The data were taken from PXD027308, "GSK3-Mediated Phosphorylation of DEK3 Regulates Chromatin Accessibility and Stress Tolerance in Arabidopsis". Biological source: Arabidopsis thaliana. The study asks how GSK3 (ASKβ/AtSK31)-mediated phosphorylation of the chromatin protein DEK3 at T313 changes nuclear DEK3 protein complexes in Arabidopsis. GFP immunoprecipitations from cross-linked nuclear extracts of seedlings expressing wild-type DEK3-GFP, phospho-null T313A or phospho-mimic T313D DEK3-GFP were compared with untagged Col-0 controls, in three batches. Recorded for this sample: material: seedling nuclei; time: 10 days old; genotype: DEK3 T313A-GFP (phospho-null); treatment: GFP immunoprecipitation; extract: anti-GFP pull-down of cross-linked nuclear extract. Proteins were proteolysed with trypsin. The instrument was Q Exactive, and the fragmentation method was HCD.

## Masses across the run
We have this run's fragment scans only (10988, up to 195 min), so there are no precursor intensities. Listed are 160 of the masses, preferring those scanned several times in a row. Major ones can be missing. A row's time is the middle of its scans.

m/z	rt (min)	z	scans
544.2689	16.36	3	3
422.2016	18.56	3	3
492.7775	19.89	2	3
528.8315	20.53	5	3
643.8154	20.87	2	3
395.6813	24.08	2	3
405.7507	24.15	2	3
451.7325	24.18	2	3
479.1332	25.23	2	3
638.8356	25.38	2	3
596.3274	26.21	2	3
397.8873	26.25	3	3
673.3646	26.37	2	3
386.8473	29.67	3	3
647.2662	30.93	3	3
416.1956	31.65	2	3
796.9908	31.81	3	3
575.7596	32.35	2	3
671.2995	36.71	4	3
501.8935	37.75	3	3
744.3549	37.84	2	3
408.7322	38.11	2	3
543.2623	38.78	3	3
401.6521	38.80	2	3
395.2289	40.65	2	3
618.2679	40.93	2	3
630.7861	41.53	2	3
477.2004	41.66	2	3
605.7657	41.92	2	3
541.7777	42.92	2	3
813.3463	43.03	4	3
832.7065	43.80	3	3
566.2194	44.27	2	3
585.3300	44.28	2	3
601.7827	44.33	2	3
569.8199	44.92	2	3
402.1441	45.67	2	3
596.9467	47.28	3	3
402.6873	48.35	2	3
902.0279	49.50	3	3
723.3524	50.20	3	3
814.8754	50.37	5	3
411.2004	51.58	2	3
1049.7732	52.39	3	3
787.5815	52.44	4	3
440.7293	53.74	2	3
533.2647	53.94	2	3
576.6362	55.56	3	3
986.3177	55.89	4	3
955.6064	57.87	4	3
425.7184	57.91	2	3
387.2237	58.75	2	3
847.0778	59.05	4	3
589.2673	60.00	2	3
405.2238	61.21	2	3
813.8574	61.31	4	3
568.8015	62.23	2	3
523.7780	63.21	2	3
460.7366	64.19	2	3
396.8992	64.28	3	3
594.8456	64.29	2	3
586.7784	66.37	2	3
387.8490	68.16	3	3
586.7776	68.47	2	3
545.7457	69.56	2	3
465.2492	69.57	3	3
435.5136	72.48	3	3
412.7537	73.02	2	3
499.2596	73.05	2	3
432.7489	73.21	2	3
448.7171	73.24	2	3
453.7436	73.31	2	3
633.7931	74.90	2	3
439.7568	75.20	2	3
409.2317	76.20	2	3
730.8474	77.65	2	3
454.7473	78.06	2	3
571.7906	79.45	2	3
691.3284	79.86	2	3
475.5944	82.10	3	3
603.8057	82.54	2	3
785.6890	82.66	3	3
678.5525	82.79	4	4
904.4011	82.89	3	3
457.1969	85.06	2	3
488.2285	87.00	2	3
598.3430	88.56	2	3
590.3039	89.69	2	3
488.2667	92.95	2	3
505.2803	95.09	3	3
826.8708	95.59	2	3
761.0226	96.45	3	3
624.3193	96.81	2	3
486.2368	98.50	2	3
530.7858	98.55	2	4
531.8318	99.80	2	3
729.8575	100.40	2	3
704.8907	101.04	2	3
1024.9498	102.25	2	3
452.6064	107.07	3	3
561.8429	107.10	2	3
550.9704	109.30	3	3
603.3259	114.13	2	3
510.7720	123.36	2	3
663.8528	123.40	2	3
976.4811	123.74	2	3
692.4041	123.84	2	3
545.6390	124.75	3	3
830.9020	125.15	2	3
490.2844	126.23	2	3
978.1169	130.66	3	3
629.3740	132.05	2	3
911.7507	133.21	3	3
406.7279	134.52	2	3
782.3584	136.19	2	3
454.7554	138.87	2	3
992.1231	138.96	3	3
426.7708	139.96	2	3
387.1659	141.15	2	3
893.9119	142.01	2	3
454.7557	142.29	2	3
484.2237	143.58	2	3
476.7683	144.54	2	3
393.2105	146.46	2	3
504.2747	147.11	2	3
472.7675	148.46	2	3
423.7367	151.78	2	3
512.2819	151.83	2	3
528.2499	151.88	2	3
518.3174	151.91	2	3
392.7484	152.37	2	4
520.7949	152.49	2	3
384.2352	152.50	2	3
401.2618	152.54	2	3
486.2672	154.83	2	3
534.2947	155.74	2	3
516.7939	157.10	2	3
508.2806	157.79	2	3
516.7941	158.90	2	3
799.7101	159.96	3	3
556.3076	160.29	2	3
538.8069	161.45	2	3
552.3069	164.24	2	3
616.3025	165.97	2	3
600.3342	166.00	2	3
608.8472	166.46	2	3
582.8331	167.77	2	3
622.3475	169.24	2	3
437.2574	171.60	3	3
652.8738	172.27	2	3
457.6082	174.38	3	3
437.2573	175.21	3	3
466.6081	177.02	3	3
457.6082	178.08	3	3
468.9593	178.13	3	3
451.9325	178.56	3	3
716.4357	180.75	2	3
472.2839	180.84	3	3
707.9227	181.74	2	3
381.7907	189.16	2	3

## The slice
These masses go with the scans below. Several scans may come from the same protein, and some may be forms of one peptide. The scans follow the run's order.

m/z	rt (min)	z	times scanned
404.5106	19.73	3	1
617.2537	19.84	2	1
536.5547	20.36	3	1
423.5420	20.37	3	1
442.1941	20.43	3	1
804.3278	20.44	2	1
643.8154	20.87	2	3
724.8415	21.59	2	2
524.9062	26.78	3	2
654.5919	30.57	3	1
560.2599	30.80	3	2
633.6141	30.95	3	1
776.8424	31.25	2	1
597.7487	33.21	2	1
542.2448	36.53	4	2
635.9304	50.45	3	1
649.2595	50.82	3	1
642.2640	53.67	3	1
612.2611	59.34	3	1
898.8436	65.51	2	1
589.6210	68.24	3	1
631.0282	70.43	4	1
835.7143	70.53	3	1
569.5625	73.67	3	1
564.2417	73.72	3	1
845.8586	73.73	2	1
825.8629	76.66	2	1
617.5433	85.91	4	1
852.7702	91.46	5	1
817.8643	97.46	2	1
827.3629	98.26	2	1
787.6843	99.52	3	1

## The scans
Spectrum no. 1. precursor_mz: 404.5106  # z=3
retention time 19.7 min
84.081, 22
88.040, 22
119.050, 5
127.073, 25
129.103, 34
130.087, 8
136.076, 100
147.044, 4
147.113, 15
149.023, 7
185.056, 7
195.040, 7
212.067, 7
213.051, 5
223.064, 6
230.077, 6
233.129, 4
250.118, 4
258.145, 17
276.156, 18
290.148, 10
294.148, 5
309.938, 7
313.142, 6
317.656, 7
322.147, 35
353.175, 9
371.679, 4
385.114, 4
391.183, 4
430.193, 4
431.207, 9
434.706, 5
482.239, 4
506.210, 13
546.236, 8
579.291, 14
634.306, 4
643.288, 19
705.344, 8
Marked peaks: 136.076 -> imm Y, 129.103 -> y1-H2O, 88.040 -> a1, 84.081 -> imm K-NH3, 276.156 -> y2, 258.145 -> y2-H2O, 147.113 -> y1, 506.210 -> y4, 353.175 -> y6++, 130.087 -> y1-NH3, 705.344 -> y6, 317.656 -> y5++, 212.067 -> b2-H2O, 230.077 -> b2, 213.051 -> b2-NH3, 434.706 -> y7++, 634.306 -> y5, 391.183 -> y3, 430.193 -> int(AKDD)
Top hit: DNNYAKDDEK
ID confidence: 99%
From: DEK domain-containing chromatin-associated protein 3 (DEK3, Q9SUA1)

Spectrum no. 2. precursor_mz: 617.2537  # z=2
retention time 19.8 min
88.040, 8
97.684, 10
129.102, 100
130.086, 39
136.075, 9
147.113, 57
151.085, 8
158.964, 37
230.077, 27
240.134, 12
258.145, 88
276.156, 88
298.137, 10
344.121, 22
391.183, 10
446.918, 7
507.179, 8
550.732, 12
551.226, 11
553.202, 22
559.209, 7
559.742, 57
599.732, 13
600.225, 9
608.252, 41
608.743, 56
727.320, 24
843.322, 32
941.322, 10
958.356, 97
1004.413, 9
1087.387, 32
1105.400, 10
Compared with scan 1, the neutral mass is about 21.98 Da heavier. Recurring here: that scan's b2, y1, y2 and y3. Shifted by that mass: that scan's y6 to 727.320.
Marked peaks: 129.102 -> y1-H2O, 958.356 -> b8, 276.156 -> y2, 258.145 -> y2-H2O, 559.742 -> y9++, 147.113 -> y1, 608.743 -> p-NH3++, 608.252 -> p-H2O++, 130.086 -> y1-NH3, 1087.387 -> b9, 843.322 -> b7, 230.077 -> b2, 727.320 -> y6, 344.121 -> b3, 550.732 -> y9-H2O++, 551.226 -> y9-NH3++, 391.183 -> y3, 941.322 -> b8-NH3, 1004.413 -> y8, 136.075 -> imm Y, 507.179 -> b4, 88.040 -> a1
Top hit: DNNYAKDDEK and a sodium ion in place of a proton (+21.982 Da), position not fixed by the fragments
ID confidence: 90%
From: DEK domain-containing chromatin-associated protein 3 (DEK3, Q9SUA1)

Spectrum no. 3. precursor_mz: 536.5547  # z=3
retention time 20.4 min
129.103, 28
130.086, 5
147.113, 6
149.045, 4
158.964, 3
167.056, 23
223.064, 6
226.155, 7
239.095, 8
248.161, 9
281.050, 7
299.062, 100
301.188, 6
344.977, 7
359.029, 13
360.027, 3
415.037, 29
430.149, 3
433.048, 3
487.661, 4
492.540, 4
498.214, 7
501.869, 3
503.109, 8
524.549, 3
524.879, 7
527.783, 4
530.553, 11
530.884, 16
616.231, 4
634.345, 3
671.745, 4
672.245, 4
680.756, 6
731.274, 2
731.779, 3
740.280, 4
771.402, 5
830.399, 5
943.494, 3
Marked peaks: 129.103 -> y1-H2O, 530.884 -> p-NH3+++, 530.553 -> p-H2O+++, 248.161 -> y2, 498.214 -> y12+++, 680.756 -> b11++, 147.113 -> y1, 130.086 -> y1-NH3, 672.245 -> b11-NH3++, 487.661 -> b8++, 671.745 -> b11-H2O++, 616.231 -> b10++, 430.149 -> b7++, 634.345 -> y5, 731.779 -> b12++ 13C, 731.274 -> b12++
Top hit: DNNYAKDDEKETK, carrying a calcium ion in place of two protons (+37.947 Da) at an undetermined site
ID confidence: 40%
From: DEK domain-containing chromatin-associated protein 3 (DEK3, Q9SUA1), if the peptide is right

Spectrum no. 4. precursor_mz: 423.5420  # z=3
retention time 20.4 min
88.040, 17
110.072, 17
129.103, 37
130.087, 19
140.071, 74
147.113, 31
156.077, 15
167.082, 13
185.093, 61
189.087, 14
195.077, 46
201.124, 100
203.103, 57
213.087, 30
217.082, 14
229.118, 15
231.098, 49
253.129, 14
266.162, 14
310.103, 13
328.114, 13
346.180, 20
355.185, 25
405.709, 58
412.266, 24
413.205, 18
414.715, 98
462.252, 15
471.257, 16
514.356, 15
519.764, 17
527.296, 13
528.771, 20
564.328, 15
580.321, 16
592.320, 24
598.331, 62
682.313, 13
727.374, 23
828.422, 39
Marked peaks: 414.715 -> y7++, 598.331 -> y5, 405.709 -> y7-H2O++, 203.103 -> a2, 231.098 -> b2, 828.422 -> y7, 129.103 -> y1-H2O, 147.113 -> y1, 213.087 -> b2-H2O, 355.185 -> y6-H2O++, 412.266 -> y3, 727.374 -> y6, 130.087 -> y1-NH3, 413.205 -> int(TD(-18.01)IT), 110.072 -> imm H, 88.040 -> imm D, 519.764 -> y9++, 471.257 -> y8++, 580.321 -> y5-H2O, 462.252 -> y8-H2O++, 266.162 -> int(HK), 527.296 -> y4, 328.114 -> b3, 310.103 -> b3-H2O
Top hit: ETD(-18.01)ITEADHKK
ID confidence: 40%
Other candidates: ET(-18.01)DITEADHKK (confidence 35%); E(-18.01)TDITEADHKK (confidence 10%)
From: DEK domain-containing chromatin-associated protein 3 (DEK3, Q9SUA1)

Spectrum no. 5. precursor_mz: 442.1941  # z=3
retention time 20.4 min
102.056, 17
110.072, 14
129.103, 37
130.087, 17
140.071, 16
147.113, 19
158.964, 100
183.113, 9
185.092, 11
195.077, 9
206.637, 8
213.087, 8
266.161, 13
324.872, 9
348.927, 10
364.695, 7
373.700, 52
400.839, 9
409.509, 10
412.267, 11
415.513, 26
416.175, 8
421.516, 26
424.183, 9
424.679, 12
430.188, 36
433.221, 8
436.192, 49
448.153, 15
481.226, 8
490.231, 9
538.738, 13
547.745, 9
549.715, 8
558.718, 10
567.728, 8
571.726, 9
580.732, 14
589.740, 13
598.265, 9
Marked peaks: 436.192 -> p-H2O+++, 129.103 -> y1-H2O, 147.113 -> y1, 102.056 -> a1, 130.087 -> y1-NH3, 110.072 -> imm H, 580.732 -> b10-H2O++, 589.740 -> b10++, 538.738 -> y9-H2O++, 424.679 -> y7-H2O++, 412.267 -> y3, 490.231 -> y8++, 547.745 -> y9++, 598.265 -> y10++, 206.637 -> y3++, 481.226 -> y8-H2O++, 213.087 -> b2-H2O
Top hit: ETDITEADHKK and a calcium ion in place of two protons (+37.947 Da), position not fixed by the fragments
ID confidence: 90%
From: DEK domain-containing chromatin-associated protein 3 (DEK3, Q9SUA1)

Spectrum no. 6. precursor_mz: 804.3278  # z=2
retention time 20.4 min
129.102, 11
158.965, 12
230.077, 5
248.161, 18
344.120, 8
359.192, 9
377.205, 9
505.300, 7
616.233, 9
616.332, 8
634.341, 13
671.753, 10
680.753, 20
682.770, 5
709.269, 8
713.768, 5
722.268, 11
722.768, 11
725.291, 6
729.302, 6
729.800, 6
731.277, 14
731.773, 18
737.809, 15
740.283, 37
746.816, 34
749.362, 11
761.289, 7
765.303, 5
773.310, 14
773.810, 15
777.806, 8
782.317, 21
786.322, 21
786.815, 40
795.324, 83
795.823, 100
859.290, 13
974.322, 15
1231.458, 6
Compared with scan 2, this peptide measures about 374.15 Da heavier. Recurring here: that scan's b2 and b3. Moved by the same mass, divided by the ion's charge: that scan's y9++ to 746.816 (y12++ here).
Marked peaks: 795.823 -> p-NH3++, 795.324 -> p-H2O++, 746.816 -> y12++, 680.753 -> b11++, 248.161 -> y2, 731.773 -> b12++ 13C, 974.322 -> b8, 737.809 -> y12-H2O++, 731.277 -> b12++, 859.290 -> b7, 634.341 -> y5, 722.768 -> b12-NH3++, 129.102 -> y1-H2O, 722.268 -> b12-H2O++, 749.362 -> y6, 671.753 -> b11-H2O++, 377.205 -> y3, 359.192 -> y3-H2O, 616.233 -> b10++, 344.120 -> b3, 616.332 -> y5-H2O, 505.300 -> y4, 1231.458 -> b10, 230.077 -> b2
Top hit: DNNYAKDDEKETK + a calcium ion in place of two protons (+37.947 Da) (site open)
ID confidence: 90%
From: DEK domain-containing chromatin-associated protein 3 (DEK3, Q9SUA1)

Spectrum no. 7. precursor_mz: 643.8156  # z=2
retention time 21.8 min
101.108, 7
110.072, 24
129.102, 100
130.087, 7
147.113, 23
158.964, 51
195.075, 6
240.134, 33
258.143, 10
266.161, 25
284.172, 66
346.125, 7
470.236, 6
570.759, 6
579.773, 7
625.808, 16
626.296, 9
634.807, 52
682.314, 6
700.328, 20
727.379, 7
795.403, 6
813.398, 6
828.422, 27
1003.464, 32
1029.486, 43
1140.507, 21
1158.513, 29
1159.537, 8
Marked peaks: 129.102 -> y1-H2O, 284.172 -> y2, 634.807 -> p-H2O++, 1029.486 -> y9, 240.134 -> b2-H2O, 1003.464 -> b9, 1158.513 -> y10, 266.161 -> y2-H2O, 110.072 -> imm H, 147.113 -> y1, 1140.507 -> b10, 700.328 -> y6, 258.143 -> b2, 346.125 -> int(ETD), 101.108 -> a1, 579.773 -> y10++, 130.087 -> y1-NH3, 570.759 -> b10++, 470.236 -> y4, 682.314 -> y6-H2O, 813.398 -> y7, 795.403 -> y7-H2O
Top hit: KETDITEADHK
ID confidence: 99%
From: DEK domain-containing chromatin-associated protein 3 (DEK3, Q9SUA1)

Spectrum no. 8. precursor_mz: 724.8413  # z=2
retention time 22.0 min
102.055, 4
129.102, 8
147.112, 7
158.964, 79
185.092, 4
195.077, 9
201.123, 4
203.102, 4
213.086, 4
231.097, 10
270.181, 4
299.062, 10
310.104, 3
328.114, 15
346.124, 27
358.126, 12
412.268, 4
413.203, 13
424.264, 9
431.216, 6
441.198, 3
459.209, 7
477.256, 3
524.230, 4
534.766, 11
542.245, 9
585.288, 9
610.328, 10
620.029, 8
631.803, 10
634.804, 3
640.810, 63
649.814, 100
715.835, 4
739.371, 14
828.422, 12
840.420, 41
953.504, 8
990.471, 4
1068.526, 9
Marked peaks: -
Top hit: unassigned

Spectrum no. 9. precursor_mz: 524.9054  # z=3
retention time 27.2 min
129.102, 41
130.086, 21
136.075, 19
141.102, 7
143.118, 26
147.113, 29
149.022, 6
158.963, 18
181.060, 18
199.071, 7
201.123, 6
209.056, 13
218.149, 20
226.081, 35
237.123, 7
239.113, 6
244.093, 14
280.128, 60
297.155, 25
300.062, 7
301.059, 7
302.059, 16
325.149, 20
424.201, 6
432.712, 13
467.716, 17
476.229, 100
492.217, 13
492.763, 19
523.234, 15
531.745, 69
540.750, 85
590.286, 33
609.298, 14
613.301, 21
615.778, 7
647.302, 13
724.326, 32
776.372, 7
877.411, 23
Marked peaks: 129.102 -> y1-H2O, 226.081 -> b2-H2O, 724.326 -> y6, 147.113 -> y1, 130.086 -> y1-NH3, 325.149 -> b3-H2O, 218.149 -> y2, 136.075 -> imm Y, 609.298 -> y5, 244.093 -> b2, 615.778 -> y9++, 201.123 -> y2-NH3
Top hit: ENVESK(+162.05)DNNYAK
ID confidence: 85%
From: DEK domain-containing chromatin-associated protein 3 (DEK3, Q9SUA1)

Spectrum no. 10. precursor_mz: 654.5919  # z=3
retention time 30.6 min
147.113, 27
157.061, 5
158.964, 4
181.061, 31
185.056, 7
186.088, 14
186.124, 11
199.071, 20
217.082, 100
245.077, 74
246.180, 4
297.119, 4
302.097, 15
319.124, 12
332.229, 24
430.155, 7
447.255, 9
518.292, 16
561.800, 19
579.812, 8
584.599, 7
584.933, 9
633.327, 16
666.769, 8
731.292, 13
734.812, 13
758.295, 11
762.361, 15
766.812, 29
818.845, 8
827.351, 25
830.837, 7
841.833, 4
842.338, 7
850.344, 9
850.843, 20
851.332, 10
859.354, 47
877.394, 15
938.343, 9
Marked peaks: 217.082 -> a2, 245.077 -> b2, 859.354 -> y16++, 766.812 -> y14++, 147.113 -> y1, 827.351 -> y16-CH4SO++, 332.229 -> y3, 850.843 -> y16-NH3++, 633.327 -> y6, 518.292 -> y5, 762.361 -> y7, 877.394 -> y8, 302.097 -> b3, 186.088 -> int(GQ), 731.292 -> y13++, 734.812 -> y14-CH4SO++, 186.124 -> int(GK), 758.295 -> y14-NH3++, 850.344 -> y16-H2O++, 447.255 -> y4, 938.343 -> b9, 430.155 -> b4, 830.837 -> y15++
Top hit: DEGQAEATNM(+15.99)DEDADGKK + a sodium ion in place of a proton (+21.982 Da) (site open)
ID confidence: 90%
From: DEK domain-containing chromatin-associated protein 3 (DEK3, Q9SUA1)

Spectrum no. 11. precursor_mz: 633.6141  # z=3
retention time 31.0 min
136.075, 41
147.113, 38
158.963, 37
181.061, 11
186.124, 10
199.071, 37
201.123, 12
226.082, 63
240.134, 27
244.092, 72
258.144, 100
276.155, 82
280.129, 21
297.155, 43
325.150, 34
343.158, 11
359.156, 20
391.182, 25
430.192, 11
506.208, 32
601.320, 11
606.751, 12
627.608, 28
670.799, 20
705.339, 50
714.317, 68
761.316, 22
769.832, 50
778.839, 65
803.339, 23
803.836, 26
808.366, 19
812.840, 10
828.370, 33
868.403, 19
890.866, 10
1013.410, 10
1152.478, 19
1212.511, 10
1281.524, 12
Against scan 1, this peptide measures about 687.31 Da heavier. Shared peaks include that scan's y1, y2, y3, y4 and y6.
Marked peaks: 258.144 -> y2-H2O, 276.155 -> y2, 244.092 -> b2, 714.317 -> y12++, 778.839 -> y13++, 226.082 -> b2-H2O, 705.339 -> y6, 769.832 -> y13-H2O++, 136.075 -> imm Y, 147.113 -> y1, 325.150 -> b3-H2O, 828.370 -> y14++, 506.208 -> y4, 627.608 -> p-H2O+++, 803.836 -> b14-NH3++, 391.182 -> y3, 803.339 -> b14-H2O++, 670.799 -> y11++, 359.156 -> int(KDN(+0.98)), 868.403 -> y7, 606.751 -> y10++, 430.192 -> int(NVES), 343.158 -> b3, 1212.511 -> y10, 1013.410 -> b9-H2O
Top hit: ENVESKDN(+0.98)NYAKDDEK
ID confidence: 55%
Other candidates: ENVESKDNN(+0.98)YAKDDEK (confidence 35%)
From: DEK domain-containing chromatin-associated protein 3 (DEK3, Q9SUA1)

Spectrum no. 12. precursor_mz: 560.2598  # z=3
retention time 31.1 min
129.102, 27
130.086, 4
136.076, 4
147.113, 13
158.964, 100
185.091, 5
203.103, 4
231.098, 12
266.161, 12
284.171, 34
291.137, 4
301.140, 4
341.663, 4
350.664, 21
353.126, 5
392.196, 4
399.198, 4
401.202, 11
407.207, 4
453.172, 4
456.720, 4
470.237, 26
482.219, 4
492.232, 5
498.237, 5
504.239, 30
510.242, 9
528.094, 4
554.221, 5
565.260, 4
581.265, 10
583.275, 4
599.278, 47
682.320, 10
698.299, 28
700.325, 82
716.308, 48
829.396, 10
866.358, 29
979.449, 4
Marked peaks: 700.325 -> y6, 599.278 -> y5, 284.171 -> y2, 866.358 -> b6, 698.299 -> b11++, 129.102 -> y1-H2O, 470.237 -> y4, 350.664 -> y6++, 147.113 -> y1, 266.161 -> y2-H2O, 231.098 -> b2, 581.265 -> y5-H2O, 682.320 -> y6-H2O, 341.663 -> y6-H2O++, 407.207 -> y7++, 291.137 -> y5-H2O++, 399.198 -> y3, 203.103 -> a2, 979.449 -> b7, 453.172 -> int(EADH), 130.086 -> y1-NH3
Top hit: ETK(+162.05)ETDITEADHK
ID confidence: 50%
From: DEK domain-containing chromatin-associated protein 3 (DEK3, Q9SUA1), if the peptide is right

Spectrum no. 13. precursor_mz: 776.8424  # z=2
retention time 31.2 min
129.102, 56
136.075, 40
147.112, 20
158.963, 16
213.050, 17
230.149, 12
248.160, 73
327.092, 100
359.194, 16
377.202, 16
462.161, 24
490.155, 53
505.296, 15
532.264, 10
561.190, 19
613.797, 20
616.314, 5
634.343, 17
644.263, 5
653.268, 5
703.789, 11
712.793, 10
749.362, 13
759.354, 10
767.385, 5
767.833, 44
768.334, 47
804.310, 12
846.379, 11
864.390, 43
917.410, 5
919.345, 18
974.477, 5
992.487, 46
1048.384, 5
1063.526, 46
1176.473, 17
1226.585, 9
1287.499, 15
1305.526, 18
Relative to scan 6, this peptide measures about 54.97 Da lighter. Recurring here: scan 6's y2, y3, y4, y5 and y6. Moved by the same mass, divided by the ion's charge: that scan's b7 to 804.310, b8 to 919.345, b10 to 1176.473, b11++ to 653.268, b12++ to 703.789.
Marked peaks: 327.092 -> b3, 248.160 -> y2, 129.102 -> y1-H2O, 490.155 -> b4, 768.334 -> p-NH3++, 1063.526 -> y9, 992.487 -> y8, 767.833 -> p-H2O++, 864.390 -> y7, 136.075 -> imm Y, 462.161 -> a4, 613.797 -> y10++, 147.112 -> y1, 561.190 -> b5, 919.345 -> b8, 1305.526 -> b11, 634.343 -> y5, 213.050 -> b2, 1176.473 -> b10, 377.202 -> y3, 359.194 -> y3-H2O, 1287.499 -> b11-H2O, 505.296 -> y4, 749.362 -> y6, 230.149 -> y2-H2O, 804.310 -> b7, 703.789 -> b12++, 846.379 -> y7-H2O, 532.264 -> y9++, 1226.585 -> y10, 644.263 -> b11-H2O++, 653.268 -> b11++, 974.477 -> y8-H2O, 1048.384 -> b9
Top hit: DN(-17.03)NYAKDDEKETK
ID confidence: 60%
Other candidates: DNN(-17.03)YAKDDEKETK (confidence 15%)
From: DEK domain-containing chromatin-associated protein 3 (DEK3, Q9SUA1), if the peptide is right

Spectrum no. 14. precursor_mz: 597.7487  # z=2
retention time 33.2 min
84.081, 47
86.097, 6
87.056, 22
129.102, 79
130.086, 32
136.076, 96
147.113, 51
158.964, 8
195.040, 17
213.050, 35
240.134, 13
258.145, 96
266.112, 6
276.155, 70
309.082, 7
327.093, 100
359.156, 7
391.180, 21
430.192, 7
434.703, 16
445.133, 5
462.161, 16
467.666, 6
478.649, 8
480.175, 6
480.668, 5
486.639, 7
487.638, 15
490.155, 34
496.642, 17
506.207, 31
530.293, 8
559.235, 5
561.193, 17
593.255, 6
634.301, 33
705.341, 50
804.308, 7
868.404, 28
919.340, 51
Against scan 1, this peptide measures about 17.03 Da lighter. The peaks in common include that scan's y1, y2, y3, y4, y5, y6 and y7++. Moved by the same mass: scan 1's b2 to 213.050.
Marked peaks: 327.093 -> b3, 258.145 -> y2-H2O, 136.076 -> imm Y, 129.102 -> y1-H2O, 276.155 -> y2, 919.340 -> b8, 147.113 -> y1, 705.341 -> y6, 84.081 -> imm K-NH3, 213.050 -> b2, 490.155 -> b4, 634.301 -> y5, 130.086 -> y1-NH3, 506.207 -> y4, 868.404 -> y7, 87.056 -> imm N, 391.180 -> y3, 195.040 -> b2-H2O, 561.193 -> b5, 462.161 -> a4, 434.703 -> y7++, 309.082 -> b3-H2O, 359.156 -> int(KDD), 804.308 -> b7, 430.192 -> int(AKDD)
Top hit: DN(-17.03)NYAKDDEK
ID confidence: 70%
From: DEK domain-containing chromatin-associated protein 3 (DEK3, Q9SUA1), if the peptide is right

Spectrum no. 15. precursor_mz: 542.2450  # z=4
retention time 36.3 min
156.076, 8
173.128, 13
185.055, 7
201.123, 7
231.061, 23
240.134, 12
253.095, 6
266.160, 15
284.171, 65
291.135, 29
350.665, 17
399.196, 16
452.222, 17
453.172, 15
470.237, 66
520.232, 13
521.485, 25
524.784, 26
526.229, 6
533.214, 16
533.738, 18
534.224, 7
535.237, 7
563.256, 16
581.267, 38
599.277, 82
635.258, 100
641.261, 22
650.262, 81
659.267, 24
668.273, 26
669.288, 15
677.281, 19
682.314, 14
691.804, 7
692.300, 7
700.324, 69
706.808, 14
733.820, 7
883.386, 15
Marked peaks: 599.277 -> y5, 700.324 -> y6, 470.237 -> y4, 284.171 -> y2, 581.267 -> y5-H2O, 291.135 -> y5-H2O++, 668.273 -> b10-H2O++, 231.061 -> b2, 677.281 -> b10++, 350.665 -> y6++, 452.222 -> y4-H2O, 399.196 -> y3, 266.160 -> y2-H2O, 453.172 -> int(EADH), 682.314 -> y6-H2O, 733.820 -> b11++, 253.095 -> int(DH)
Top hit: DDEK(+162.05)ETKETDITEADHK
ID confidence: 30%
Other candidates: DDEKETK(+162.05)ETDITEADHK (confidence 20%)
From: DEK domain-containing chromatin-associated protein 3 (DEK3, Q9SUA1), if the peptide is right

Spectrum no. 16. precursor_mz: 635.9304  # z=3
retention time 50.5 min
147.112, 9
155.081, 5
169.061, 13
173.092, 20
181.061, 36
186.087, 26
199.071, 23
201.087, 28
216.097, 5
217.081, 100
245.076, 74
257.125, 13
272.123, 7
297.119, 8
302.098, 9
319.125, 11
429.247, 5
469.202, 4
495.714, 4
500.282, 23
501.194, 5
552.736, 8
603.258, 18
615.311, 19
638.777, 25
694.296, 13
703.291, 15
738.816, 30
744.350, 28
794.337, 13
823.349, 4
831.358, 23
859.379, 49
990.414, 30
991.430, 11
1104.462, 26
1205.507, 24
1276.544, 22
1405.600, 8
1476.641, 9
Compared with scan 10, this peptide measures about 55.98 Da lighter. Shared peaks include scan 10's b2, b3 and y1. Moved by the same mass, divided by the ion's charge: scan 10's y13++ to 703.291, y14++ to 738.816, y16++ to 831.358.
Marked peaks: 217.081 -> a2, 245.076 -> b2, 859.379 -> y8, 990.414 -> y9, 738.816 -> y14++, 201.087 -> int(AE), 744.350 -> y7, 186.087 -> int(GQ), 1104.462 -> y10, 638.777 -> y12++, 1205.507 -> y11, 500.282 -> y5, 831.358 -> y16++, 1276.544 -> y12, 173.092 -> int(AT), 615.311 -> y6, 603.258 -> y11++, 703.291 -> y13++, 794.337 -> y15-NH3++, 694.296 -> y13-H2O++, 257.125 -> int(GQA), 169.061 -> int(AD(-18.01)), 147.112 -> y1, 1476.641 -> y14, 302.098 -> b3, 552.736 -> y10++, 1405.600 -> y13, 272.123 -> int(AEA), 155.081 -> int(AT-H2O), 429.247 -> y4, 501.194 -> b5, 216.097 -> int(TN), 495.714 -> y9++
Top hit: DEGQAEATNMDEDAD(-18.01)GKK
ID confidence: 85%
From: DEK domain-containing chromatin-associated protein 3 (DEK3, Q9SUA1)

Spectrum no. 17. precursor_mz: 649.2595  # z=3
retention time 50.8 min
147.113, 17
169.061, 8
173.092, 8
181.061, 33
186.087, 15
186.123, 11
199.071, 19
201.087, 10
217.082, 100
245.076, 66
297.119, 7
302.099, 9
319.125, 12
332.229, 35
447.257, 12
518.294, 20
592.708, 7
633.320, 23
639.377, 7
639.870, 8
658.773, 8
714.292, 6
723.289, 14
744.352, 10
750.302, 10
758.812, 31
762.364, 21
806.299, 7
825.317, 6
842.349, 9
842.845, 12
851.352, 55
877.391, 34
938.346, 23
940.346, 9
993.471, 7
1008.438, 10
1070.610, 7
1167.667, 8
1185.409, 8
Relative to scan 10, this peptide measures about 16.00 Da lighter. Recurring here: that scan's b9, y1, y3, y4, y5, y6, y7 and y8. Shifted by that mass, divided by the ion's charge: that scan's y13++ to 723.289, y14++ to 758.812, y16++ to 851.352.
Marked peaks: 217.082 -> a2, 245.076 -> b2, 851.352 -> y16++, 332.229 -> y3, 877.391 -> y8, 758.812 -> y14++, 938.346 -> b9, 633.320 -> y6, 762.364 -> y7, 518.294 -> y5, 147.113 -> y1, 186.087 -> int(GQ), 723.289 -> y13++, 842.845 -> y16-NH3++, 447.257 -> y4, 186.123 -> int(GK), 1008.438 -> y9, 750.302 -> y14-NH3++, 744.352 -> y7-H2O, 842.349 -> y16-H2O++, 302.099 -> b3, 173.092 -> int(AT), 806.299 -> b8-H2O, 714.292 -> y13-H2O++
Top hit: DEGQAEATNMDEDADGKK and a sodium ion in place of a proton (+21.982 Da), position not fixed by the fragments
ID confidence: 90%
From: DEK domain-containing chromatin-associated protein 3 (DEK3, Q9SUA1)

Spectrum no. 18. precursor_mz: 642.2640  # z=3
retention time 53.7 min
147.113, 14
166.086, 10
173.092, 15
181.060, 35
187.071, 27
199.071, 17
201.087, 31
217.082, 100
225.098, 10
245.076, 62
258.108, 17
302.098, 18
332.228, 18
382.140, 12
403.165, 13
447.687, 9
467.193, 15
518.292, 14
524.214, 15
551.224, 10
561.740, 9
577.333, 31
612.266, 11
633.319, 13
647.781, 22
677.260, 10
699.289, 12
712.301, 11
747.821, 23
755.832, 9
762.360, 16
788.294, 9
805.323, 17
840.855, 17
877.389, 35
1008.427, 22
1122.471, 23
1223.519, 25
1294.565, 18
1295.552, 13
Relative to scan 16, the neutral mass is about 19.00 Da heavier. The peaks in common include scan 16's b2, b3 and y1. Moved by the same mass, divided by the ion's charge: that scan's y16++ to 840.855.
Marked peaks: 217.082 -> a2, 245.076 -> b2, 877.389 -> y8, 201.087 -> int(Q(+0.98)A), 187.071 -> int(EG), 1223.519 -> y11, 1122.471 -> y10, 747.821 -> y14++, 1008.427 -> y9, 647.781 -> y12++, 332.228 -> y3, 1294.565 -> y12, 302.098 -> b3, 840.855 -> y16++, 258.108 -> int(GQ(+0.98)A), 762.360 -> y7, 173.092 -> int(AT), 518.292 -> y5, 147.113 -> y1, 633.319 -> y6, 712.301 -> y13++, 612.266 -> y11++, 561.740 -> y10++
Top hit: DEGQ(+0.98)AEATNMDEDADGKK
ID confidence: 95%
From: DEK domain-containing chromatin-associated protein 3 (DEK3, Q9SUA1)

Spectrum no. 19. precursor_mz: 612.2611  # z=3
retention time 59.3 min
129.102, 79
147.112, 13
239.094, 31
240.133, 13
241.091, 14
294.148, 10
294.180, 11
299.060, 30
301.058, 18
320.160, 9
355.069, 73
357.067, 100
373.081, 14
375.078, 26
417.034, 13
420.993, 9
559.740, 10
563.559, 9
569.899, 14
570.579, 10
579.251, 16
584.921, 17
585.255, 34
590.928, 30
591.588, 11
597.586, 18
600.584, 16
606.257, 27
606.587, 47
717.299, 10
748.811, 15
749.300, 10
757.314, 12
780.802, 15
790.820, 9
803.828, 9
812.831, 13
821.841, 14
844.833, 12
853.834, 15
Marked peaks: 129.102 -> y1-H2O, 606.587 -> p-NH3+++, 585.255 -> b5-NH3, 590.928 -> p-CH4SO+++, 606.257 -> p-H2O+++, 853.834 -> y15++, 780.802 -> y14-NH3++, 821.841 -> y15-CH4SO++, 147.112 -> y1, 240.133 -> b2-H2O, 844.833 -> b15++, 757.314 -> b7-NH3, 294.148 -> y2, 717.299 -> b6, 559.740 -> y10++
Top hit: KEQTDDGVSVEDTVM(+15.99)K plus a calcium ion in place of two protons (+37.947 Da), site not determined
ID confidence: 30%
From: DEK domain-containing chromatin-associated protein 3 (DEK3, Q9SUA1), if the peptide is right

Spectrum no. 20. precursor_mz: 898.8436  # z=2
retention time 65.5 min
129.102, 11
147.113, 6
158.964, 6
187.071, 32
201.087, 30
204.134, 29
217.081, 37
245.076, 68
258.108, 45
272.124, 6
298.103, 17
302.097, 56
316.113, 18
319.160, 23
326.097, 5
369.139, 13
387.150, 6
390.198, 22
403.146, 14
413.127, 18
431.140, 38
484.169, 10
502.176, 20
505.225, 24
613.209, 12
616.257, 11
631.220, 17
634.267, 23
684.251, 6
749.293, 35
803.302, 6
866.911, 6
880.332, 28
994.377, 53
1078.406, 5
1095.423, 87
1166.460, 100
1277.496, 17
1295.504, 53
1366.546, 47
Against scan 18, the neutral mass is about 128.10 Da lighter. Recurring here: that scan's b2, b3 and y1. Moved by the same mass: that scan's y3 to 204.134 (y2 here), y5 to 390.198 (y4 here), y6 to 505.225 (y5 here), y7 to 634.267 (y6 here), y8 to 749.293 (y7 here).
Marked peaks: 1166.460 -> y11, 1095.423 -> y10, 245.076 -> b2, 302.097 -> b3, 994.377 -> y9, 1295.504 -> y12, 1366.546 -> y13, 258.108 -> int(GQ(+0.98)A), 431.140 -> b4, 217.081 -> a2, 749.293 -> y7, 187.071 -> int(EG), 201.087 -> int(Q(+0.98)A), 204.134 -> y2, 880.332 -> y8, 505.225 -> y5, 634.267 -> y6, 319.160 -> y3, 390.198 -> y4, 502.176 -> b5, 413.127 -> b4-H2O, 316.113 -> int(EGQ(+0.98)), 298.103 -> int(EGQ(+0.98)-H2O), 1277.496 -> y12-H2O, 631.220 -> b6, 403.146 -> a4, 613.209 -> b6-H2O, 129.102 -> y1-H2O, 616.257 -> y6-H2O, 484.169 -> b5-H2O, 387.150 -> int(EGQ(+0.98)A), 147.113 -> y1, 272.124 -> int(AEA), 684.251 -> b7-H2O, 803.302 -> b8, 1078.406 -> y10-NH3
Top hit: DEGQ(+0.98)AEATNMDEDADGK
ID confidence: 99%
From: DEK domain-containing chromatin-associated protein 3 (DEK3, Q9SUA1)

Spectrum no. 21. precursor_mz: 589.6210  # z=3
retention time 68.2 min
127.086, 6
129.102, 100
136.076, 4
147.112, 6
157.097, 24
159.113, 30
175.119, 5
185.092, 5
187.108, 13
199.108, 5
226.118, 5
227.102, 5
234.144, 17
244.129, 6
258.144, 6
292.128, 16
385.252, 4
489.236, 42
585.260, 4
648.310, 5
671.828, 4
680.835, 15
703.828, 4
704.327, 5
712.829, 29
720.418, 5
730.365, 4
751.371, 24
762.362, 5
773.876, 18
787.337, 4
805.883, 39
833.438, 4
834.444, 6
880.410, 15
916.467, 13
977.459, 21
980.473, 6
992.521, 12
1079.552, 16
Marked peaks: 129.102 -> a2, 805.883 -> y14++, 159.113 -> int(VS-CO), 712.829 -> y12++, 157.097 -> b2, 234.144 -> y2, 1079.552 -> y9, 680.835 -> y12-CH4SO++, 187.108 -> int(VS), 916.467 -> y8-CH4SO, 980.473 -> y8, 147.112 -> y1, 258.144 -> int(KE), 244.129 -> b3, 648.310 -> y11++, 704.327 -> y12-NH3++, 226.118 -> b3-H2O, 762.362 -> y13++, 730.365 -> y13-CH4SO++, 833.438 -> y7, 703.828 -> y12-H2O++
Top hit: GVSVEDTVM(+15.99)KENVESK
ID confidence: 99%
From: DEK domain-containing chromatin-associated protein 3 (DEK3, Q9SUA1)

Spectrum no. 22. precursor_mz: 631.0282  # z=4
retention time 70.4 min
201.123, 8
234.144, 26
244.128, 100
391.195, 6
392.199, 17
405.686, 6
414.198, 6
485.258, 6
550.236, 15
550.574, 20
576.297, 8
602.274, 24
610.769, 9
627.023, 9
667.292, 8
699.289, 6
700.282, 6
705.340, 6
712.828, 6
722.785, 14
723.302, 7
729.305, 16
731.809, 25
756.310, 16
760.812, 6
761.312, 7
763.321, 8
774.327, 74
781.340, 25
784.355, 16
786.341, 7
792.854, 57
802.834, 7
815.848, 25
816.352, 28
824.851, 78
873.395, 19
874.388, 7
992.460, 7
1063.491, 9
Marked peaks: 244.128 -> b4++, 824.851 -> y14++, 774.327 -> b7, 792.854 -> y14-CH4SO++, 816.352 -> y14-NH3++, 234.144 -> y2, 731.809 -> y12++, 815.848 -> y14-H2O++, 781.340 -> y13++, 602.274 -> b5, 550.574 -> y14+++ 13C, 873.395 -> b8, 756.310 -> b7-H2O, 550.236 -> y14+++, 576.297 -> y5, 201.123 -> int(TV), 763.321 -> b20+++, 667.292 -> y11++, 723.302 -> y12-NH3++, 874.388 -> y15++, 699.289 -> b6-H2O, 705.340 -> y6, 700.282 -> b6-NH3
Top hit: KEQTDDGVSVEDTVM(+15.99)KENVESK, carrying a calcium ion in place of two protons (+37.947 Da) at an undetermined site
ID confidence: 40%
From: DEK domain-containing chromatin-associated protein 3 (DEK3, Q9SUA1), if the peptide is right

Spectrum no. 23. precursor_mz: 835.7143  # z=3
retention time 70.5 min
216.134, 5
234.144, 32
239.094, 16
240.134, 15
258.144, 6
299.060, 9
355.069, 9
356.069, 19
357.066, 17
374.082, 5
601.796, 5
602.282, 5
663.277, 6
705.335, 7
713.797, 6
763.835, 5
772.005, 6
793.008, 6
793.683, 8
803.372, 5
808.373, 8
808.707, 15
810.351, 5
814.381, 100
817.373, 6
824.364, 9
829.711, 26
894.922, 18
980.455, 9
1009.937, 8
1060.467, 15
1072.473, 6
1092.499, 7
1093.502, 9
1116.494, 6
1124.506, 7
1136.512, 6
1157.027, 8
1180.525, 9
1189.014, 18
Marked peaks: 814.381 -> p-CH4SO+++, 234.144 -> y2, 829.711 -> p-H2O+++, 1189.014 -> y21++, 894.922 -> y16++, 1060.467 -> y19++, 240.134 -> b2-H2O, 980.455 -> y8, 1180.525 -> y21-NH3++, 1009.937 -> y18++, 808.373 -> y14-NH3++, 1124.506 -> y20++, 705.335 -> y6, 1092.499 -> y20-CH4SO++, 713.797 -> b13++, 258.144 -> b2, 1136.512 -> b20++, 663.277 -> b12++, 793.008 -> y21+++, 602.282 -> b5, 216.134 -> y2-H2O
Top hit: KEQTDDGVSVEDTVM(+15.99)KENVESK with a sodium ion in place of a proton (+21.982 Da) (unlocalised)
ID confidence: 90%
From: DEK domain-containing chromatin-associated protein 3 (DEK3, Q9SUA1)

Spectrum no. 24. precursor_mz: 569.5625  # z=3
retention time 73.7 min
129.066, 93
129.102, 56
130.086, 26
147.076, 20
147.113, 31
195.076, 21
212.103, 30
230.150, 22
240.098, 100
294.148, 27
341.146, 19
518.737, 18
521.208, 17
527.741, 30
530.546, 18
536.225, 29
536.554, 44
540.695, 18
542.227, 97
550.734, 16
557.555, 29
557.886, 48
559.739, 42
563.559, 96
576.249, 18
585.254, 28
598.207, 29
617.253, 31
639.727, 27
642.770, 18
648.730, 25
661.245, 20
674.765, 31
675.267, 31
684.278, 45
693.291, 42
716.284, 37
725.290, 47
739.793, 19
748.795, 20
Marked peaks: 240.098 -> b2-H2O, 563.559 -> p-H2O+++, 129.102 -> y1-H2O, 725.290 -> y13++, 693.291 -> y13-CH4SO++, 559.739 -> y10++, 716.284 -> y13-H2O++, 617.253 -> y11++, 675.267 -> y12++ 13C, 147.113 -> y1, 674.765 -> y12++, 527.741 -> y10-CH4SO++, 585.254 -> y11-CH4SO++, 294.148 -> y2, 130.086 -> y1-NH3, 230.150 -> y2-CH4SO, 341.146 -> b3-H2O, 642.770 -> y12-CH4SO++, 550.734 -> y10-H2O++
Top hit: EQTDDGVSVEDTVM(+15.99)K with a calcium ion in place of two protons (+37.947 Da) (unlocalised)
ID confidence: 40%
From: DEK domain-containing chromatin-associated protein 3 (DEK3, Q9SUA1), if the peptide is right

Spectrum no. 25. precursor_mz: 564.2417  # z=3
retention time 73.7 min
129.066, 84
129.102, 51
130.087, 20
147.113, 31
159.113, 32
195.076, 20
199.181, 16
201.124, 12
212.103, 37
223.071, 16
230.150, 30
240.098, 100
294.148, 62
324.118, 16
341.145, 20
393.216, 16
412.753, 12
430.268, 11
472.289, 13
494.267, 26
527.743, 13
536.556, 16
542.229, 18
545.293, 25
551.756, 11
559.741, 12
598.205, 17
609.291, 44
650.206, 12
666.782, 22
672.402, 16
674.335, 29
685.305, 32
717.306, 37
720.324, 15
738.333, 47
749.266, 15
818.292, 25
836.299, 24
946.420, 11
Marked peaks: -
Top hit: unassigned

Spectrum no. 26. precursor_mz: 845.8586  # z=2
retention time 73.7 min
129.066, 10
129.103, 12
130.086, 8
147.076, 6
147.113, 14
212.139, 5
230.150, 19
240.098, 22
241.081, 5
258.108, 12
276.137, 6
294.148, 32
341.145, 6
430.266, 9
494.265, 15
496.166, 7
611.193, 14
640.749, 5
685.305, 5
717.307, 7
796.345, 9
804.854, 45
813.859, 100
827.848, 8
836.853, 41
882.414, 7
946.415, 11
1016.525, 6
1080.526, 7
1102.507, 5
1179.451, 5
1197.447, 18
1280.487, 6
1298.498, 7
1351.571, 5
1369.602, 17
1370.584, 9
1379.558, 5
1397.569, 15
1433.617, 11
Marked peaks: 813.859 -> p-CH4SO++, 836.853 -> p-H2O++, 294.148 -> y2, 240.098 -> b2-H2O, 230.150 -> y2-CH4SO, 1197.447 -> b11, 1369.602 -> y13-CH4SO, 494.265 -> y4, 1397.569 -> b13, 147.113 -> y1, 611.193 -> b5, 258.108 -> b2, 129.103 -> y1-H2O, 1433.617 -> y13, 430.266 -> y4-CH4SO, 130.086 -> y1-NH3, 717.307 -> y13++, 1298.498 -> b12, 496.166 -> b4, 1080.526 -> y10, 341.145 -> b3-H2O, 1016.525 -> y10-CH4SO, 1280.487 -> b12-H2O, 276.137 -> y2-H2O, 685.305 -> y13-CH4SO++, 1179.451 -> b11-H2O, 1379.558 -> b13-H2O, 241.081 -> b2-NH3
Top hit: EQTDDGVSVEDTVM(+15.99)K with a sodium ion in place of a proton (+21.982 Da) (unlocalised)
ID confidence: 90%
From: DEK domain-containing chromatin-associated protein 3 (DEK3, Q9SUA1)

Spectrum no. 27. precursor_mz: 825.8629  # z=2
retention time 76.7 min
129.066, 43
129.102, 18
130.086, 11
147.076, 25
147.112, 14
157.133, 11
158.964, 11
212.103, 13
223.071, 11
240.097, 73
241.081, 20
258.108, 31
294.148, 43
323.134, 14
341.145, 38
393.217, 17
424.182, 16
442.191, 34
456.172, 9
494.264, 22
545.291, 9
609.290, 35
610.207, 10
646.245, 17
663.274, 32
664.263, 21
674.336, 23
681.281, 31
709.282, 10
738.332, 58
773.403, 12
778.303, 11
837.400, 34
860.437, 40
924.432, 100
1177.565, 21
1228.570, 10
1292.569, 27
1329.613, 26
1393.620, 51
Against scan 26, this peptide measures about 39.99 Da lighter. Recurring here: that scan's b2, y1, y2 and y4. Shifted by that mass: that scan's y13 to 1393.620.
Marked peaks: 924.432 -> y8, 240.097 -> b2-H2O, 738.332 -> y6, 1393.620 -> y13, 294.148 -> y2, 860.437 -> y8-CH4SO, 341.145 -> b3-H2O, 609.290 -> y5, 837.400 -> y7, 258.108 -> b2, 1292.569 -> y12, 1329.613 -> y13-CH4SO, 674.336 -> y6-CH4SO, 494.264 -> y4, 241.081 -> b2-NH3, 129.102 -> y1-H2O, 393.217 -> y3, 147.112 -> y1, 773.403 -> y7-CH4SO, 130.086 -> y1-NH3, 1228.570 -> y12-CH4SO, 709.282 -> b7-H2O, 610.207 -> b6-H2O, 545.291 -> y5-CH4SO, 456.172 -> b4-H2O
Top hit: EQTDD(-18.01)GVSVEDTVM(+15.99)K
ID confidence: 55%
Other candidates: EQTD(-18.01)DGVSVEDTVM(+15.99)K (confidence 30%)
From: DEK domain-containing chromatin-associated protein 3 (DEK3, Q9SUA1)

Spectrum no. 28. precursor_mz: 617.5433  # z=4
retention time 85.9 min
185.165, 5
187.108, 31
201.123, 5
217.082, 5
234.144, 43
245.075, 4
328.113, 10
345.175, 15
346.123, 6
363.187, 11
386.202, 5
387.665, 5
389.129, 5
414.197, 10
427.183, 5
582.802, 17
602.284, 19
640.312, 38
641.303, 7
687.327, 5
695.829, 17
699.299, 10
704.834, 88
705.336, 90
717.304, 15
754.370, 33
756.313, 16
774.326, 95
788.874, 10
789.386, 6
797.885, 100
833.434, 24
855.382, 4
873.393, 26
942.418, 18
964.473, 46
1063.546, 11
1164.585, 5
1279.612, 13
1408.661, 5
Marked peaks: 797.885 -> y14++, 774.326 -> b7, 705.336 -> y6, 704.834 -> y12++, 964.473 -> y8, 234.144 -> y2, 640.312 -> y11++, 754.370 -> y13++, 187.108 -> int(VS), 873.393 -> b8, 833.434 -> y7, 942.418 -> b9-H2O, 582.802 -> y10++, 695.829 -> y12-H2O++, 756.313 -> b7-H2O, 717.304 -> b6, 345.175 -> y3-H2O, 1279.612 -> y11, 1063.546 -> y9, 363.187 -> y3, 699.299 -> b6-H2O, 328.113 -> int(EDT-H2O), 788.874 -> y14-H2O++, 346.123 -> int(EDT), 387.665 -> b7++, 201.123 -> int(TV), 386.202 -> b3, 389.129 -> int(TDDG), 1408.661 -> y12, 1164.585 -> y10, 217.082 -> int(TD), 687.327 -> y6-H2O, 245.075 -> int(ED), 855.382 -> b8-H2O
Top hit: KEQTDDGVSVEDTVMKENVESK
ID confidence: 99%
From: DEK domain-containing chromatin-associated protein 3 (DEK3, Q9SUA1)

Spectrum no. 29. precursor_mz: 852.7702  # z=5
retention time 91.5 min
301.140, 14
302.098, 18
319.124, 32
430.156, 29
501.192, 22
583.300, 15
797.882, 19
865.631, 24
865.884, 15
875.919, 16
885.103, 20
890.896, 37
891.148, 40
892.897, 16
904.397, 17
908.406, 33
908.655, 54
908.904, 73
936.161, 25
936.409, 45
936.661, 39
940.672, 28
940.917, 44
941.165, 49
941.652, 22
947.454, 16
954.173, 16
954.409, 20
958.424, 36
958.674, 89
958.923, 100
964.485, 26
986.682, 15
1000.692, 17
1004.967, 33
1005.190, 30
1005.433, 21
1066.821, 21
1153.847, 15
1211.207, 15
Marked peaks: 430.156 -> b4, 501.192 -> b5, 797.882 -> y14++, 302.098 -> b3, 875.919 -> y16++, 947.454 -> y8-NH3
Top hit: DEGQAEATNM(+15.99)DEDADGKKEQTDDGVSVEDTVMKENVESK
ID confidence: 60%
From: DEK domain-containing chromatin-associated protein 3 (DEK3, Q9SUA1), if the peptide is right

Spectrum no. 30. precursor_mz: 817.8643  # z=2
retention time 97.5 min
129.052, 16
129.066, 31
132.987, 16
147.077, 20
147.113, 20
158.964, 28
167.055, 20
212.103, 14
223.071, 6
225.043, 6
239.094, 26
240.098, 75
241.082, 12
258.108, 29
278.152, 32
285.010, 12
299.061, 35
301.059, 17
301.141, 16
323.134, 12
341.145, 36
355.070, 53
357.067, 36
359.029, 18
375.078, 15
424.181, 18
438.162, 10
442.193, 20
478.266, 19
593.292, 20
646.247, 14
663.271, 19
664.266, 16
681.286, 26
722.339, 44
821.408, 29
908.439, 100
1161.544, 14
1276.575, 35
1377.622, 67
Marked peaks: 908.439 -> y8, 240.098 -> b2-H2O, 1377.622 -> y13, 722.339 -> y6, 341.145 -> b3-H2O, 1276.575 -> y12, 278.152 -> y2, 821.408 -> y7, 258.108 -> b2, 593.292 -> y5, 147.113 -> y1, 478.266 -> y4, 1161.544 -> y11, 241.082 -> b2-NH3
Top hit: EQTDD(-18.01)GVSVEDTVMK
ID confidence: 50%
Other candidates: EQTD(-18.01)DGVSVEDTVMK (confidence 35%)
From: DEK domain-containing chromatin-associated protein 3 (DEK3, Q9SUA1)

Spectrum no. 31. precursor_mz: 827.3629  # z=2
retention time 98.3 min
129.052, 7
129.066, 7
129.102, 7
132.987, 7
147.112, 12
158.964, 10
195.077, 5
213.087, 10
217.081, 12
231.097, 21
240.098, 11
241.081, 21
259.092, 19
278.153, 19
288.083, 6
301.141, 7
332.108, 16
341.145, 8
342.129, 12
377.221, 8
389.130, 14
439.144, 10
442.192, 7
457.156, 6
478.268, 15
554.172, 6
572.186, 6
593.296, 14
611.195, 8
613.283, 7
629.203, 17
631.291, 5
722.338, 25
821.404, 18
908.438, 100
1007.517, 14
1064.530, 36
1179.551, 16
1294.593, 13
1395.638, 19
Marked peaks: 908.438 -> y8, 1064.530 -> y10, 722.338 -> y6, 231.097 -> a2, 241.081 -> b2-H2O, 278.153 -> y2, 259.092 -> b2, 1395.638 -> y13, 821.404 -> y7, 629.203 -> b6-H2O, 1179.551 -> y11, 332.108 -> int(TDD), 478.268 -> y4, 389.130 -> int(TDDG), 593.296 -> y5, 342.129 -> b3-H2O, 217.081 -> int(TD), 147.112 -> y1, 377.221 -> y3, 129.102 -> y1-H2O, 457.156 -> b4-H2O, 288.083 -> int(DDG), 572.186 -> b5-H2O
Top hit: EQ(+0.98)TDDGVSVEDTVMK
ID confidence: 95%
From: DEK domain-containing chromatin-associated protein 3 (DEK3, Q9SUA1)

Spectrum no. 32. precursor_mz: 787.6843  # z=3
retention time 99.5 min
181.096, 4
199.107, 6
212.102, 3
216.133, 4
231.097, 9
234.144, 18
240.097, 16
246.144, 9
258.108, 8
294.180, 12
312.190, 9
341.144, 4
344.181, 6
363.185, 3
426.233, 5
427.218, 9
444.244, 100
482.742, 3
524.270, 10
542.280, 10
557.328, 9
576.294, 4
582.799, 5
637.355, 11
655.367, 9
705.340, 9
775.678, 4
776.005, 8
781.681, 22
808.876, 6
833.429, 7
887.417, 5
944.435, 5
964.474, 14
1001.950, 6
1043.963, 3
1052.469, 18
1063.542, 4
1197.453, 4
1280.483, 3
Compared with scan 28, this peptide measures about 106.11 Da lighter. Shared peaks include that scan's y2, y3, y6, y7, y8, y9 and y10++.
Marked peaks: 444.244 -> y4-H2O, 781.681 -> p-H2O+++, 234.144 -> y2, 1052.469 -> y19++, 240.097 -> b2-H2O, 964.474 -> y8, 705.340 -> y6, 258.108 -> b2, 833.429 -> y7, 808.876 -> y14++, 1001.950 -> y18++, 944.435 -> y17++, 582.799 -> y10++, 341.144 -> b3-H2O, 1063.542 -> y9, 576.294 -> y5, 216.133 -> y2-H2O, 1197.453 -> b11, 1043.963 -> y19-NH3++, 363.185 -> y3, 482.742 -> y8++, 1280.483 -> b12-H2O
Top hit: EQTDDGVSVEDTVMKENVESK plus a sodium ion in place of a proton (+21.982 Da), site not determined
ID confidence: 90%
From: DEK domain-containing chromatin-associated protein 3 (DEK3, Q9SUA1)

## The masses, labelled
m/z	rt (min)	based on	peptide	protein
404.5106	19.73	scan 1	DNNYAKDDEK	DEK3
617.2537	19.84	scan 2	DNNYAKDDEK with a sodium ion in place of a proton (+21.982 Da); the site is not settled	DEK3
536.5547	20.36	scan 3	DNNYAKDDEKETK and a calcium ion in place of two protons (+37.947 Da), position not fixed by the fragments (only a guess)	DEK3, if the peptide is right
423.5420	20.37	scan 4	ETD(-18.01)ITEADHKK (site uncertain)	DEK3
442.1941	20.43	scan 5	ETDITEADHKK, carrying a calcium ion in place of two protons (+37.947 Da) at an undetermined site	DEK3
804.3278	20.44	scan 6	DNNYAKDDEKETK + a calcium ion in place of two protons (+37.947 Da) (site open)	DEK3
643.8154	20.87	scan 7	KETDITEADHK	DEK3
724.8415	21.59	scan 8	unknown	-
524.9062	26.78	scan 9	ENVESK(+162.05)DNNYAK	DEK3
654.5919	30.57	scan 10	DEGQAEATNM(+15.99)DEDADGKK plus a sodium ion in place of a proton (+21.982 Da), site not determined	DEK3
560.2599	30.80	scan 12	ETK(+162.05)ETDITEADHK (only a guess)	DEK3, if the peptide is right
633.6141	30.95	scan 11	ENVESKDN(+0.98)NYAKDDEK (site uncertain)	DEK3
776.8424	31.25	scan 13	DN(-17.03)NYAKDDEKETK (uncertain)	DEK3, if the peptide is right
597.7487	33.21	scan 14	DN(-17.03)NYAKDDEK (uncertain)	DEK3, if the peptide is right
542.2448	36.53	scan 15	DDEK(+162.05)ETKETDITEADHK (only a guess)	DEK3, if the peptide is right
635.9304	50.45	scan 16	DEGQAEATNMDEDAD(-18.01)GKK	DEK3
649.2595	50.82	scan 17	DEGQAEATNMDEDADGKK and a sodium ion in place of a proton (+21.982 Da), position not fixed by the fragments	DEK3
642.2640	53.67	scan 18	DEGQ(+0.98)AEATNMDEDADGKK	DEK3
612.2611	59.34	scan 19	KEQTDDGVSVEDTVM(+15.99)K with a calcium ion in place of two protons (+37.947 Da) (unlocalised) (only a guess)	DEK3, if the peptide is right
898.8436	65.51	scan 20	DEGQ(+0.98)AEATNMDEDADGK	DEK3
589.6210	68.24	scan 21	GVSVEDTVM(+15.99)KENVESK	DEK3
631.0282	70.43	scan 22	KEQTDDGVSVEDTVM(+15.99)KENVESK with a calcium ion in place of two protons (+37.947 Da) (unlocalised) (only a guess)	DEK3, if the peptide is right
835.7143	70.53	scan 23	KEQTDDGVSVEDTVM(+15.99)KENVESK with a sodium ion in place of a proton (+21.982 Da) (unlocalised)	DEK3
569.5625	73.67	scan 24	EQTDDGVSVEDTVM(+15.99)K plus a calcium ion in place of two protons (+37.947 Da), site not determined (only a guess)	DEK3, if the peptide is right
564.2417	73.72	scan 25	unknown	-
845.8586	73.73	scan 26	EQTDDGVSVEDTVM(+15.99)K with a sodium ion in place of a proton (+21.982 Da); the site is not settled	DEK3
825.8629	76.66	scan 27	EQTDD(-18.01)GVSVEDTVM(+15.99)K (site uncertain)	DEK3
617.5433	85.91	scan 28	KEQTDDGVSVEDTVMKENVESK	DEK3
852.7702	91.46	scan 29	DEGQAEATNM(+15.99)DEDADGKKEQTDDGVSVEDTVMKENVESK (uncertain)	DEK3, if the peptide is right
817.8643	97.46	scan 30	EQTDD(-18.01)GVSVEDTVMK (site uncertain)	DEK3
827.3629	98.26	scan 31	EQ(+0.98)TDDGVSVEDTVMK	DEK3
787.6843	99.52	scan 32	EQTDDGVSVEDTVMKENVESK plus a sodium ion in place of a proton (+21.982 Da), site not determined	DEK3

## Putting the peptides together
- Scans 1, 2, 4, 5, 6, 7, 9, 10, 11, 16, 17, 18, 20, 21, 23, 26, 27, 28, 30, 31 and 32: 12 peptides of DEK domain-containing chromatin-associated protein 3 (DEK3, Q9SUA1). These scans cover residues 95-157 of its 763 residues. Scans 3, 12, 13, 14, 15, 19, 22, 24 and 29 may belong here too.